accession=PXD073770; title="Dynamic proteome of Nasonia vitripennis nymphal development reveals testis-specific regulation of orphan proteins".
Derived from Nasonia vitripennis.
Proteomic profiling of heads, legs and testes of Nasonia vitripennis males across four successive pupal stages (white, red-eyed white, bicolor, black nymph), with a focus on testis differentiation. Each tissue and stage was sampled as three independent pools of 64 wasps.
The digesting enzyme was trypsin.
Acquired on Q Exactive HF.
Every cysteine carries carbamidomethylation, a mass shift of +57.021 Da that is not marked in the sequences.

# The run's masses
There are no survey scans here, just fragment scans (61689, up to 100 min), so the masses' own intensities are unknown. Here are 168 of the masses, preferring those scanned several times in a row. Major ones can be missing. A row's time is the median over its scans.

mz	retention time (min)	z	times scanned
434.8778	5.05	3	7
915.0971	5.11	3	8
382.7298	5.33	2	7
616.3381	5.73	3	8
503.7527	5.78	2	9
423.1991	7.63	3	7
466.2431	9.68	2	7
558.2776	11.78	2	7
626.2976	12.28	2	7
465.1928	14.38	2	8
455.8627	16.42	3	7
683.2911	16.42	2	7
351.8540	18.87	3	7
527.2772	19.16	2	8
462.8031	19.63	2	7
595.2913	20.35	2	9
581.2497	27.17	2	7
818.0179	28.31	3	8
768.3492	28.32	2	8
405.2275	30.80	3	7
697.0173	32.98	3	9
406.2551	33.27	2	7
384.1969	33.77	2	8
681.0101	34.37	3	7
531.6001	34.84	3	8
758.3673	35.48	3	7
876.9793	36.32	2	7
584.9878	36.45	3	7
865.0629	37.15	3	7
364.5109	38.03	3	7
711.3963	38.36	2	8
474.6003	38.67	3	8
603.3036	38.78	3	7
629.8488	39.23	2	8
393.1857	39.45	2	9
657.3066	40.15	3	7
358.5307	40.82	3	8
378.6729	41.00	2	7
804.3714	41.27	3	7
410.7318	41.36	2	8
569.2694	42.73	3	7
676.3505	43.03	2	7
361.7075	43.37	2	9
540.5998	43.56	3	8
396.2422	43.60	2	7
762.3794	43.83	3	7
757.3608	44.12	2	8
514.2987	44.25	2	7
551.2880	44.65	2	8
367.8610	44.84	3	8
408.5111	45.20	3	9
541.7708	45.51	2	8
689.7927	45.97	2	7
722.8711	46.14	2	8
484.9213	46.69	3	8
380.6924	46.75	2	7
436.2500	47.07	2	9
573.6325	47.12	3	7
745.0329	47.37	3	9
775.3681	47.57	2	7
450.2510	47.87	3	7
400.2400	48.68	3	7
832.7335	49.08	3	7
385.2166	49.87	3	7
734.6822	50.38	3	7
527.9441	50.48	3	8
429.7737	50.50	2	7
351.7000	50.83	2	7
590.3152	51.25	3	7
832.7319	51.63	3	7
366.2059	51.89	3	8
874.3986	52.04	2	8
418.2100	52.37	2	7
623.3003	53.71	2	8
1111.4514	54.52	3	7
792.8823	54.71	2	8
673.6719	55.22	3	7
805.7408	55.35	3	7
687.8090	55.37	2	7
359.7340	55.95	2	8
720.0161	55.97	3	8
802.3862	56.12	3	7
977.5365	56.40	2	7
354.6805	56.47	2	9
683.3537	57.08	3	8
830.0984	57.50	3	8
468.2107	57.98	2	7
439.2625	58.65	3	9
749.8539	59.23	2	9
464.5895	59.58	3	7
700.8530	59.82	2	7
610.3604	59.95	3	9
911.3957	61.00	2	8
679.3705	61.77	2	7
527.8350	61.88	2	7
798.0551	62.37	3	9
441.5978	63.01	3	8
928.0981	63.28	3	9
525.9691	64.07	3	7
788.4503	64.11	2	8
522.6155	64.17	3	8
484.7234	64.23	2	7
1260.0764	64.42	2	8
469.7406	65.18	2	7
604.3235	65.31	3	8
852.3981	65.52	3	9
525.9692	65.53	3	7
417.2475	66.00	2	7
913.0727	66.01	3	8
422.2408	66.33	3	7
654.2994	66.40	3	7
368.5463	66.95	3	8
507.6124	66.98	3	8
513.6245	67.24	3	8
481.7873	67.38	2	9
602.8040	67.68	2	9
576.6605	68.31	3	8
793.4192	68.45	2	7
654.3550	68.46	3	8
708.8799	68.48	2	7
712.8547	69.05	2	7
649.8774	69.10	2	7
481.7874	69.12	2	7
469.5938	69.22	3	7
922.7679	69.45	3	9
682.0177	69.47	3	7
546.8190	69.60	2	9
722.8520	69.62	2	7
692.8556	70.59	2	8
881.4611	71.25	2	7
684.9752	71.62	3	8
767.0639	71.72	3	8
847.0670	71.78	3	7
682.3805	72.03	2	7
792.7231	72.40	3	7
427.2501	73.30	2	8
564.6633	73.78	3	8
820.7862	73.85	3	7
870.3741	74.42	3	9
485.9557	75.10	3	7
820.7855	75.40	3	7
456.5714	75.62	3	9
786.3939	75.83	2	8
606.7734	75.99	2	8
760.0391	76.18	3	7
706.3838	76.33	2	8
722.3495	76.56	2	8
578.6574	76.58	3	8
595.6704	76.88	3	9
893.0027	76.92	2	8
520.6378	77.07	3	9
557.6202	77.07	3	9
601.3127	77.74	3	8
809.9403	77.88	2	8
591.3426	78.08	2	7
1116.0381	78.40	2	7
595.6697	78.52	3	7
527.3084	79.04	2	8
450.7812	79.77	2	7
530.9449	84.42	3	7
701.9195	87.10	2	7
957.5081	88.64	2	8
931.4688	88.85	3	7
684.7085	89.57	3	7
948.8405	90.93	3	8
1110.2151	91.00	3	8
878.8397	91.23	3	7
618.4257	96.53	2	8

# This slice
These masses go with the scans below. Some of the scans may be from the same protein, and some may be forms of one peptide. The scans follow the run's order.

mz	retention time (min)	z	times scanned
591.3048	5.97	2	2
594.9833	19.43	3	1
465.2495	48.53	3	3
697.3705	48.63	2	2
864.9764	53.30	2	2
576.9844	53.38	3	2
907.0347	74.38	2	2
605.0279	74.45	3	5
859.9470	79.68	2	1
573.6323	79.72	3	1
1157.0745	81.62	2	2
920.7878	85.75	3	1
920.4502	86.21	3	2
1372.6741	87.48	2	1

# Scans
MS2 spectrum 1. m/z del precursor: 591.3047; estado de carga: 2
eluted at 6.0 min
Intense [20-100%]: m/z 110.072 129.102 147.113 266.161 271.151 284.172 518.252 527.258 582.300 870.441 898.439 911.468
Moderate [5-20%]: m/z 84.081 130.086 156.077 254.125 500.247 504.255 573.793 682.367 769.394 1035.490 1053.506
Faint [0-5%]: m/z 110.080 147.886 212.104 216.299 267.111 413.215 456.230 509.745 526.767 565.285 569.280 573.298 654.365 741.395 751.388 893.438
Identified fragments: y1+ (147.113) | y2+ (284.172) | y3+ (413.215) | y4+ (500.247) | y9++ (456.230) | b2+ (271.151) | b6+ (569.280) | b7+ (682.367) | b8+ (769.394) | b9+ (898.439) | b10+ (1035.490) | b10++ (518.252) | y1-H2O+ (129.102) | y1-NH3+ (130.086) | y2-H2O+ (266.161) | b2-NH3+ (254.125) | b8-H2O+ (751.388) | a7+ (654.365) | a9+ (870.441) | parent-H2O++ (582.300) | internal EH (267.111) | imm. K-NH3 (84.081) | imm. H (110.072)
Leading candidate: NRPSGGISEHK - firm, 99%
Protein: Malic enzyme (A0A7M7LK23)

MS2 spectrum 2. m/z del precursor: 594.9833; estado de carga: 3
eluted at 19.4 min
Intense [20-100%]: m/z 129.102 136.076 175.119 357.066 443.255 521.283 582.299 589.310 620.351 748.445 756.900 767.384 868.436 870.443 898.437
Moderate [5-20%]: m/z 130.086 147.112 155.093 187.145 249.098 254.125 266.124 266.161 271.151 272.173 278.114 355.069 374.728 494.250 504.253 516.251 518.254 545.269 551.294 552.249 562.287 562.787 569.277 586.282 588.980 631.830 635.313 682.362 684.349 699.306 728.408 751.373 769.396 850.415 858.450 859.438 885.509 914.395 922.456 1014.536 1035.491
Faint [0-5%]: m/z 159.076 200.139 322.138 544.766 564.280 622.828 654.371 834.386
Against scan 1, the neutral mass is about 601.33 Da heavier. The peaks in common include that scan's b2+, b6+, b7+, b8+, b9+, b10+ and b10++. Moved by the same mass, divided by the ion's charge: that scan's y1+ to 748.445 (y6+ here), y2+ to 885.509 (y7+ here), y3+ to 1014.536 (y8+ here), y9++ to 756.900 (y14++ here).
Identified fragments: y1+ (175.119) | y4+ (521.283) | y5+ (620.351) | y6+ (748.445) | y6++ (374.728) | y7+ (885.509) | y7++ (443.255) | y8+ (1014.536) | y9++ (551.294) | y14++ (756.900) | b2+ (271.151) | b6+ (569.277) | b7+ (682.362) | b8+ (769.396) | b9+ (898.437) | b10+ (1035.491) | b10++ (518.254) | b11++ (582.299) | b12++ (631.830) | y4-NH3+ (504.253) | b2-NH3+ (254.125) | b5-H2O+ (494.250) | b6-NH3+ (552.249) | b12-H2O++ (622.828) | a7+ (654.371) | a9+ (870.443) | parent-H2O+++ (588.980) | parent-NH3+++ (589.310) | internal HK (266.161)
Leading candidate: NRPSGGISEHKVQFAR - firm, 99%
Protein: Malic enzyme (A0A7M7LK23)

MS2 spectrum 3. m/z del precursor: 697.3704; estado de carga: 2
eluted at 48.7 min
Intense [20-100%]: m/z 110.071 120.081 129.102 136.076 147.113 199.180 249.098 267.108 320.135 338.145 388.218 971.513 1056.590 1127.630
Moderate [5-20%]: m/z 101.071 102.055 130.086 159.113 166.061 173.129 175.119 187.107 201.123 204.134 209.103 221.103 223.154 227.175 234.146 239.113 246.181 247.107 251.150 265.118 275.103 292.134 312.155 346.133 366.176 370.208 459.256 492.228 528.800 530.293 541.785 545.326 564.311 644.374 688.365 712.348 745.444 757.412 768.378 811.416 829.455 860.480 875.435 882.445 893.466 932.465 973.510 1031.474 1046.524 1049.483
Identified fragments: y1+ (147.113) | y2+ (246.181) | y5+ (545.326) | y7+ (745.444) | y10+ (1056.590) | y10++ (528.800) | y11+ (1127.630) | b2+ (267.108) | b3+ (338.145) | b10+ (1049.483) | y1-H2O+ (129.102) | y1-NH3+ (130.086) | b2-H2O+ (249.098) | b3-H2O+ (320.135) | b10-H2O+ (1031.474) | a1+ (102.055) | a2+ (239.113) | parent-H2O++ (688.365) | internal SL-CO (173.129) | internal SL (201.123) | internal HA (209.103) | internal PVD (312.155) | imm. H (110.071)
Leading candidate: EHAPVDSLAEVVK - firm, 99%
Protein: Malic enzyme (A0A7M7LK23)

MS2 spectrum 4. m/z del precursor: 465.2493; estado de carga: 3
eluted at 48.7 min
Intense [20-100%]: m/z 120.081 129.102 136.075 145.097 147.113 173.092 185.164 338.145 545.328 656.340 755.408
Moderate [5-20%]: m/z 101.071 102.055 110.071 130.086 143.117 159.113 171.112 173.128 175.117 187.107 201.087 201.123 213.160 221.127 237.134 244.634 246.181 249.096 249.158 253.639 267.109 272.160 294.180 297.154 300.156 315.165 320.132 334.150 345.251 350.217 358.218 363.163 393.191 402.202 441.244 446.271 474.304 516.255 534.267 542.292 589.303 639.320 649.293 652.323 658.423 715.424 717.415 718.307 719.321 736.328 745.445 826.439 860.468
Same neutral mass as scan 3, at another charge and at about the same time. The peaks in common include that scan's b2+, b3+, y1+, y2+, y5+ and y7+.
Identified fragments: y1+ (147.113) | y2+ (246.181) | y3+ (345.251) | y3++ (173.128) | y5+ (545.328) | y7+ (745.445) | y8+ (860.468) | b2+ (267.109) | b3+ (338.145) | b5+ (534.267) | b6+ (649.293) | b7+ (736.328) | y1-H2O+ (129.102) | y1-NH3+ (130.086) | b2-H2O+ (249.096) | b3-H2O+ (320.132) | b5-H2O+ (516.255) | a1+ (102.055) | internal SLA (272.160) | internal AEV (300.156) | imm. H (110.071)
Leading candidate: EHAPVDSLAEVVK - firm, 99%
Protein: Malic enzyme (A0A7M7LK23)

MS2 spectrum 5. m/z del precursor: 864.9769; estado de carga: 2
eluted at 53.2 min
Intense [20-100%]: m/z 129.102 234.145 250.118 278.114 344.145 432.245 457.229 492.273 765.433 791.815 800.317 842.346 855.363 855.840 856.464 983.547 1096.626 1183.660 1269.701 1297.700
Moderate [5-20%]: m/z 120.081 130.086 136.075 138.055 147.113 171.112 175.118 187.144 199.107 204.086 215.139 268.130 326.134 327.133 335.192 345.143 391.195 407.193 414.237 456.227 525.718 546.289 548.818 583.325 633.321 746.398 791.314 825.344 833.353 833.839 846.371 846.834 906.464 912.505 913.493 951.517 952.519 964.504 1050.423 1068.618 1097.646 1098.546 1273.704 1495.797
Identified fragments: y1+ (147.113) | y2+ (234.145) | y3+ (335.192) | y4+ (432.245) | y5+ (546.289) | y6+ (633.321) | y7+ (746.398) | y9+ (964.504) | y12+ (1273.704) | b4+ (456.227) | b7+ (765.433) | b8+ (912.505) | b9+ (983.547) | b9++ (492.273) | b10+ (1096.626) | b10++ (548.818) | b11+ (1183.660) | b12+ (1297.700) | b14+ (1495.797) | y1-H2O+ (129.102) | y1-NH3+ (130.086) | y4-H2O+ (414.237) | b11-H2O++ (583.325) | a12+ (1269.701) | parent-NH3++ (856.464) | internal PT-CO (171.112) | internal PT (199.107) | imm. F (120.081)
Leading candidate: NNARPVIFALSNPTSK - firm, 99%
Protein: Malic enzyme (A0A7M7LK23)

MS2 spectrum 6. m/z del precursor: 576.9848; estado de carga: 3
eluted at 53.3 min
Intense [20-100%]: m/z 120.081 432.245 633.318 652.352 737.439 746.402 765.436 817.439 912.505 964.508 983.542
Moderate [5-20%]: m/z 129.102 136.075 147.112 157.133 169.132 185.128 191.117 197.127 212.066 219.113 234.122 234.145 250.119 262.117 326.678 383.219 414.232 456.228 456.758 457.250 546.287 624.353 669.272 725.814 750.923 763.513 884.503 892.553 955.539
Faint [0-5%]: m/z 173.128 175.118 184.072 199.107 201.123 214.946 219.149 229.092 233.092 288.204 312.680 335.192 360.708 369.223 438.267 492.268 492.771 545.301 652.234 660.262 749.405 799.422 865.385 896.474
Same neutral mass as scan 5, in a different charge state and at about the same time. Shared peaks include scan 5's y1+, y2+, y3+, y4+, y5+, y6+, y7+ and y9+.
Identified fragments: y1+ (147.112) | y2+ (234.145) | y3+ (335.192) | y4+ (432.245) | y5+ (546.287) | y6+ (633.318) | y7+ (746.402) | y8+ (817.439) | y9+ (964.508) | y14++ (750.923) | b2+ (229.092) | b4+ (456.228) | b6+ (652.352) | b6++ (326.678) | b7+ (765.436) | b7++ (383.219) | b8+ (912.505) | b8++ (456.758) | b9+ (983.542) | b9++ (492.268) | y1-H2O+ (129.102) | y4-H2O+ (414.232) | y8-H2O+ (799.422) | b2-NH3+ (212.066) | a6+ (624.353) | a7+ (737.439) | a8+ (884.503) | a9+ (955.539) | internal AL-CO (157.133) | internal PV-CO (169.132) | internal LS-CO (173.128) | internal AL (185.128) | internal FA-CO (191.117) | internal PV (197.127) | internal PT (199.107) | internal LS (201.123) | internal FA (219.113) | imm. F (120.081) | b9++ M+1 (492.771)
Leading candidate: NNARPVIFALSNPTSK - firm, 99%
Protein: Malic enzyme (A0A7M7LK23)

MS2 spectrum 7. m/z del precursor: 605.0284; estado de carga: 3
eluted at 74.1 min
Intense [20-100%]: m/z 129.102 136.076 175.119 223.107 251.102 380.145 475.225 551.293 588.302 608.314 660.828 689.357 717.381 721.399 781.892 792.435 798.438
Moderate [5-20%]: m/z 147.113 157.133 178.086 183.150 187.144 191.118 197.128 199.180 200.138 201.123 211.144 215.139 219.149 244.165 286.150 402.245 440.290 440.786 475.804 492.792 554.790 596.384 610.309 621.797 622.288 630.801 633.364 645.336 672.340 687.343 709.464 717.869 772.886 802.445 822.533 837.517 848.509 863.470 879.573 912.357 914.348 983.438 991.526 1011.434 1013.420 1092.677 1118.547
Identified fragments: y1+ (175.119) | y5+ (551.293) | y6+ (608.314) | y7+ (721.399) | y8+ (792.435) | y9+ (863.470) | y11+ (991.526) | b6+ (596.384) | b7+ (709.464) | b8+ (822.533) | b9+ (879.573) | b9++ (440.290) | b10++ (475.804) | b12+ (1092.677) | b4-NH3++ (197.128) | a2+ (157.133)
Leading candidate: LAKPSVLIGAAAIGGAFTR - firm, 99%
Protein: Malic enzyme (A0A7M7LK23)

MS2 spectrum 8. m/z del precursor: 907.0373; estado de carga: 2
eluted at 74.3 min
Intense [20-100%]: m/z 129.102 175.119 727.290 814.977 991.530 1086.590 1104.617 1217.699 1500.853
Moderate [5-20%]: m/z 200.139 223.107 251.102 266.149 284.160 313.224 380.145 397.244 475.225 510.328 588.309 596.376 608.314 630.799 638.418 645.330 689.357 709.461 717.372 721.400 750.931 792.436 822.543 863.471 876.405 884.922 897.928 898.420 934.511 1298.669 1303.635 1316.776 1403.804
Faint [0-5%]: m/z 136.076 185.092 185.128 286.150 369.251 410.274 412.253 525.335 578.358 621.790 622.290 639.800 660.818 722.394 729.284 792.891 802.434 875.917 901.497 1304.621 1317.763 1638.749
Same neutral mass as scan 7, at another charge and at about the same time. The peaks in common include that scan's b7+, b8+, y1+, y6+, y7+, y8+, y9+ and y11+.
Identified fragments: y1+ (175.119) | y6+ (608.314) | y7+ (721.400) | y8+ (792.436) | y9+ (863.471) | y10+ (934.511) | y11+ (991.530) | y12+ (1104.617) | y13+ (1217.699) | y14+ (1316.776) | y15+ (1403.804) | y16+ (1500.853) | y16++ (750.931) | y17++ (814.977) | b2+ (185.128) | b3+ (313.224) | b4+ (410.274) | b6+ (596.376) | b7+ (709.461) | b8+ (822.543) | internal PS (185.092) | internal AK (200.139) | internal PSV-H2O (266.149) | internal PSV (284.160) | internal PSVL (397.244) | internal KPSV (412.253) | internal PSVLI (510.328)
Leading candidate: LAKPSVLIGAAAIGGAFTR - firm, 99%
Protein: Malic enzyme (A0A7M7LK23)

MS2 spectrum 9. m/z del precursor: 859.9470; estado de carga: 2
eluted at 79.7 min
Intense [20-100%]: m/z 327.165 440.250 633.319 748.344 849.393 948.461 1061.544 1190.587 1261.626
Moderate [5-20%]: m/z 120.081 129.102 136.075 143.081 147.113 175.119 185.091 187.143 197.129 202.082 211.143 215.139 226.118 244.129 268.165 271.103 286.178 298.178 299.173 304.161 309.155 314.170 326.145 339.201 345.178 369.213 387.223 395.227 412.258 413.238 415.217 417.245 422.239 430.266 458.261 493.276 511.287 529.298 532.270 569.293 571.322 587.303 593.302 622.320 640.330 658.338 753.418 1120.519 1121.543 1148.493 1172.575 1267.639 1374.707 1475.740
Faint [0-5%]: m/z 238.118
Identified fragments: y1+ (175.119) | y2+ (304.161) | y3+ (417.245) | y4+ (532.270) | y5+ (633.319) | y6+ (748.344) | y7+ (849.393) | y8+ (948.461) | y9+ (1061.544) | y10+ (1190.587) | y11+ (1261.626) | y12+ (1374.707) | b2+ (143.081) | b3+ (244.129) | b4+ (345.178) | b5+ (458.261) | b6+ (529.298) | b7+ (658.338) | y10-H2O+ (1172.575) | b3-H2O+ (226.118) | b4-H2O+ (327.165) | b5-H2O+ (440.250) | b6-H2O+ (511.287) | b7-H2O+ (640.330) | b8-H2O+ (753.418) | a5+ (430.266) | internal TL-CO (187.143) | internal TL-H2O (197.129) | internal TL (215.139) | internal TLA-H2O (268.165) | internal TLA (286.178) | internal LAE (314.170) | internal ATTL (387.223) | internal AEIV (413.238) | internal TLAE (415.217)
Leading candidate: AATTLAEIVTDTDLER - firm, 99%
Protein: Malic enzyme (A0A7M7LK23)

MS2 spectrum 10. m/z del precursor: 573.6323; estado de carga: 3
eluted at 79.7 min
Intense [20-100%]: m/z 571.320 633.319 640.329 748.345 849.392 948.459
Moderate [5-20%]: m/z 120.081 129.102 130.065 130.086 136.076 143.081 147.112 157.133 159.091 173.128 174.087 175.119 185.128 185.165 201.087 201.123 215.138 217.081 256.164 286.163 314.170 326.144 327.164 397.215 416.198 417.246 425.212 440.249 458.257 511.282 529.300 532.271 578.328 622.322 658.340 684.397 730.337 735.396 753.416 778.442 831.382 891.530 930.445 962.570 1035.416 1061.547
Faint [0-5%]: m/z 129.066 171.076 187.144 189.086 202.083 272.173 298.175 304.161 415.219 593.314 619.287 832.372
The same neutral mass as scan 9, in a different charge state and at about the same time. Shared peaks include scan 9's y2+, y3+, y4+, y5+, y6+, y7+, y8+ and y9+.
Identified fragments: y1+ (175.119) | y2+ (304.161) | y3+ (417.246) | y4+ (532.271) | y5+ (633.319) | y6+ (748.345) | y7+ (849.392) | y8+ (948.459) | y9+ (1061.547) | b2+ (143.081) | b5+ (458.257) | b6+ (529.300) | b7+ (658.340) | y6-H2O+ (730.337) | y7-H2O+ (831.382) | y7-NH3+ (832.372) | y7-H2O++ (416.198) | y8-H2O+ (930.445) | b4-H2O+ (327.164) | b5-H2O+ (440.249) | b6-H2O+ (511.282) | b7-H2O+ (640.329) | b8-H2O+ (753.416) | internal VT-CO (173.128) | internal TL-CO (187.144) | internal TD-CO (189.086) | internal AE (201.087) | internal VT (201.123) | internal TL (215.138) | internal TD (217.081) | internal LAE (314.170) | internal TLAE (415.219)
Leading candidate: AATTLAEIVTDTDLER - firm, 99%
Protein: Malic enzyme (A0A7M7LK23)
Another precursor seems to contribute: ALALSIFGGVAK (2+), giving y1+ (147.112) | b2+ (185.128) | b3+ (256.164) | y6+ (578.328) | y8+ (778.442) | y9+ (891.530) | y10+ (962.570)

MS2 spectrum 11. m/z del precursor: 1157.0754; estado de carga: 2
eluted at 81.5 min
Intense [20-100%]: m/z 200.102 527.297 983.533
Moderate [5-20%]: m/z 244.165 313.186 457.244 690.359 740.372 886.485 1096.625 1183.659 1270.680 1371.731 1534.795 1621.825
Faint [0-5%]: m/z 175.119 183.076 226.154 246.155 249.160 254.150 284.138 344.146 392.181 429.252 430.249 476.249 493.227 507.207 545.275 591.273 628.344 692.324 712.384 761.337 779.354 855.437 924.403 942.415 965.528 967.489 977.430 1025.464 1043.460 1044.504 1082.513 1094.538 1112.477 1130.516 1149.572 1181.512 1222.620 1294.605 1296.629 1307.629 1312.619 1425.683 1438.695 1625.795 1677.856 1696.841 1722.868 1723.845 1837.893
Identified fragments: y2+ (244.165) | y3+ (430.249) | y4+ (527.297) | y5+ (690.359) | y7+ (886.485) | y8+ (983.533) | y9+ (1096.625) | y10+ (1183.659) | y11+ (1270.680) | y12+ (1371.731) | y13+ (1534.795) | y14+ (1621.825) | y15+ (1722.868) | y16+ (1837.893) | b2+ (200.102) | b3+ (313.186) | b4+ (476.249) | b5+ (591.273) | b6+ (692.324) | b7+ (779.354) | b8+ (942.415) | b9+ (1043.460) | y2-H2O+ (226.154) | b2-NH3+ (183.076) | b7-H2O+ (761.337) | b8-H2O+ (924.403) | b9-H2O+ (1025.464) | b10-H2O+ (1112.477) | b12-H2O+ (1312.619) | internal PW (284.138) | internal LYD (392.181) | internal PPVY (457.244) | internal LYDT (493.227) | internal PPVYPW (740.372)
Leading candidate: AQLYDTSYTSSIPPVYPWPK - firm, 99%
Protein: Malic enzyme (A0A7M7LK23)

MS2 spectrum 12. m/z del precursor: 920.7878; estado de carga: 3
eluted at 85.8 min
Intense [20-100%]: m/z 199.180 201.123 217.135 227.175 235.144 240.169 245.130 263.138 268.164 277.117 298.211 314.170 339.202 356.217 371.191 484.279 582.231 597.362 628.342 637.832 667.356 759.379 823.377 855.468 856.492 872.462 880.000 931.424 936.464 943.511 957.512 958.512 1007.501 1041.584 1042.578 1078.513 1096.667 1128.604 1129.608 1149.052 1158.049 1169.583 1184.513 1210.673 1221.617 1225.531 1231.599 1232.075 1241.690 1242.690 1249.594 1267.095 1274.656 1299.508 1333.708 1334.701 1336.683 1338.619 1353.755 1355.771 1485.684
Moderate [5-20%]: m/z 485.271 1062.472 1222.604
Identified fragments: y5+ (582.231) | y8+ (823.377) | y9+ (936.464) | y10+ (1007.501) | y13+ (1274.656) | y13++ (637.832) | b2+ (245.130) | b10+ (1062.472) | b11+ (1225.531) | b12+ (1338.619) | b13+ (1485.684) | y2-NH3+ (277.117) | y8-CH4SO+ (759.379) | y9-CH4SO+ (872.462) | y24-NH3++ (1249.594) | a2+ (217.135) | internal PGI (268.164) | internal IAL (298.211) | internal PGIA (339.202)
Leading candidate: MLYPGQGNNSYIFPGIALGAICAGM(ox)K with an M+1 precursor - good, 90%
Protein: Malic enzyme (A0A7M7LK23)

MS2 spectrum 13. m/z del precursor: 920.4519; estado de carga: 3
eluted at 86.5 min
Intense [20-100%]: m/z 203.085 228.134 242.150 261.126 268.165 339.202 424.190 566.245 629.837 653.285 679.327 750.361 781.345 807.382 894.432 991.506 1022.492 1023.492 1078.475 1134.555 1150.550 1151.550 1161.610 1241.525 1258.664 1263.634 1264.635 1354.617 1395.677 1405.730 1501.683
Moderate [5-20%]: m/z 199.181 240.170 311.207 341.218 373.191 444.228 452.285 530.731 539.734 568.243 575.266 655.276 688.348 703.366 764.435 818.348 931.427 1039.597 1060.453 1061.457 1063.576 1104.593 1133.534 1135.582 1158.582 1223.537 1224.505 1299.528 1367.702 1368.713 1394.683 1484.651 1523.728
Identified fragments: y5+ (566.245) | y6+ (679.327) | y7+ (750.361) | y8+ (807.382) | y10+ (991.506) | y11+ (1104.593) | y12+ (1161.610) | y13+ (1258.664) | y13++ (629.837) | y14+ (1405.730) | y14++ (703.366) | b2+ (261.126) | b3+ (424.190) | b10+ (1078.475) | b11+ (1241.525) | b12+ (1354.617) | b13+ (1501.683) | b10-H2O+ (1060.453) | b11-NH3+ (1224.505) | b13-NH3+ (1484.651) | internal GIA (242.150) | internal PGI (268.165) | internal PGIA (339.202) | internal PGIAL (452.285) | b10-H2O+ M+1 (1061.457)
Leading candidate: M(ox)LYPGQGNNSYIFPGIALGAICAGMK - firm, 99%
Protein: Malic enzyme (A0A7M7LK23)
Another precursor seems to contribute: AMLQMIQQLQSDFER (2+), giving b2+ (203.085) | b4+ (444.228) | b5+ (575.266) | y5+ (653.285) | b6+ (688.348) | y6+ (781.345) | y7+ (894.432) | y8+ (1022.492) | y9+ (1150.550) | y10+ (1263.634)

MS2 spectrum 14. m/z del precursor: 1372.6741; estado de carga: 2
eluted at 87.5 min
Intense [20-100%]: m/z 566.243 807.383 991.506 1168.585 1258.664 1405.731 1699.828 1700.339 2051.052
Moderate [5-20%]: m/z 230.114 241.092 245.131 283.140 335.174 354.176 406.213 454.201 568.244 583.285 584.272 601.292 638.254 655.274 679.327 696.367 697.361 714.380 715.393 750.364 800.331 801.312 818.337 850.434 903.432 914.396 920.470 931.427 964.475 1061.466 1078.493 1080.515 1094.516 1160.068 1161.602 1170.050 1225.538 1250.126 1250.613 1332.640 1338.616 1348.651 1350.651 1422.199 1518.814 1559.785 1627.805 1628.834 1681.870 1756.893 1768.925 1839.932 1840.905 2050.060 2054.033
Identified fragments: y3+ (335.174) | y4+ (406.213) | y5+ (566.243) | y6+ (679.327) | y7+ (750.364) | y8+ (807.383) | y9+ (920.470) | y10+ (991.506) | y12+ (1161.602) | y13+ (1258.664) | y14+ (1405.731) | y15+ (1518.814) | y16+ (1681.870) | y17+ (1768.925) | y20+ (2054.033) | y23++ (1168.585) | y24++ (1250.126) | b2+ (245.131) | b11+ (1225.538) | b12+ (1338.616) | y9-NH3+ (903.432) | y23-NH3++ (1160.068) | internal PGQ (283.140) | internal PGQGN (454.201) | internal PGQGNN (568.244)
Leading candidate: MLYPGQGNNSYIFPGIALGAICAGMK with an M+1 precursor - firm, 99%
Protein: Malic enzyme (A0A7M7LK23)

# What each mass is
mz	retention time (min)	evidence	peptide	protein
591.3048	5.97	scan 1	NRPSGGISEHK	Malic enzyme (A0A7M7LK23)
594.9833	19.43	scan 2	NRPSGGISEHKVQFAR	Malic enzyme (A0A7M7LK23)
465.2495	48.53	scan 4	EHAPVDSLAEVVK	Malic enzyme (A0A7M7LK23)
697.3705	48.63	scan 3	EHAPVDSLAEVVK	Malic enzyme (A0A7M7LK23)
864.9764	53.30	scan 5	NNARPVIFALSNPTSK	Malic enzyme (A0A7M7LK23)
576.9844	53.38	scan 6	NNARPVIFALSNPTSK	Malic enzyme (A0A7M7LK23)
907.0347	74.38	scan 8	LAKPSVLIGAAAIGGAFTR	Malic enzyme (A0A7M7LK23)
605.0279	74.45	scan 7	LAKPSVLIGAAAIGGAFTR	Malic enzyme (A0A7M7LK23)
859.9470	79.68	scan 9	AATTLAEIVTDTDLER	Malic enzyme (A0A7M7LK23)
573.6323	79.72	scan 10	AATTLAEIVTDTDLER	Malic enzyme (A0A7M7LK23)
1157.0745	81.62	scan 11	AQLYDTSYTSSIPPVYPWPK	Malic enzyme (A0A7M7LK23)
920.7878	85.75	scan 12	MLYPGQGNNSYIFPGIALGAICAGM(ox)K with an M+1 precursor	Malic enzyme (A0A7M7LK23)
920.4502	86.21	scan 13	M(ox)LYPGQGNNSYIFPGIALGAICAGMK	Malic enzyme (A0A7M7LK23)
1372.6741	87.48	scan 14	MLYPGQGNNSYIFPGIALGAICAGMK with an M+1 precursor	Malic enzyme (A0A7M7LK23)

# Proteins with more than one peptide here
- Scans 1, 2, 3, 4, 5, 6, 7, 8, 9, 10, 11, 12, 13 and 14: 8 peptides of Malic enzyme (A0A7M7LK23). These scans cover residues 433-480, 489-504, 537-562, 572-587 and 633-652 of its 653 residues.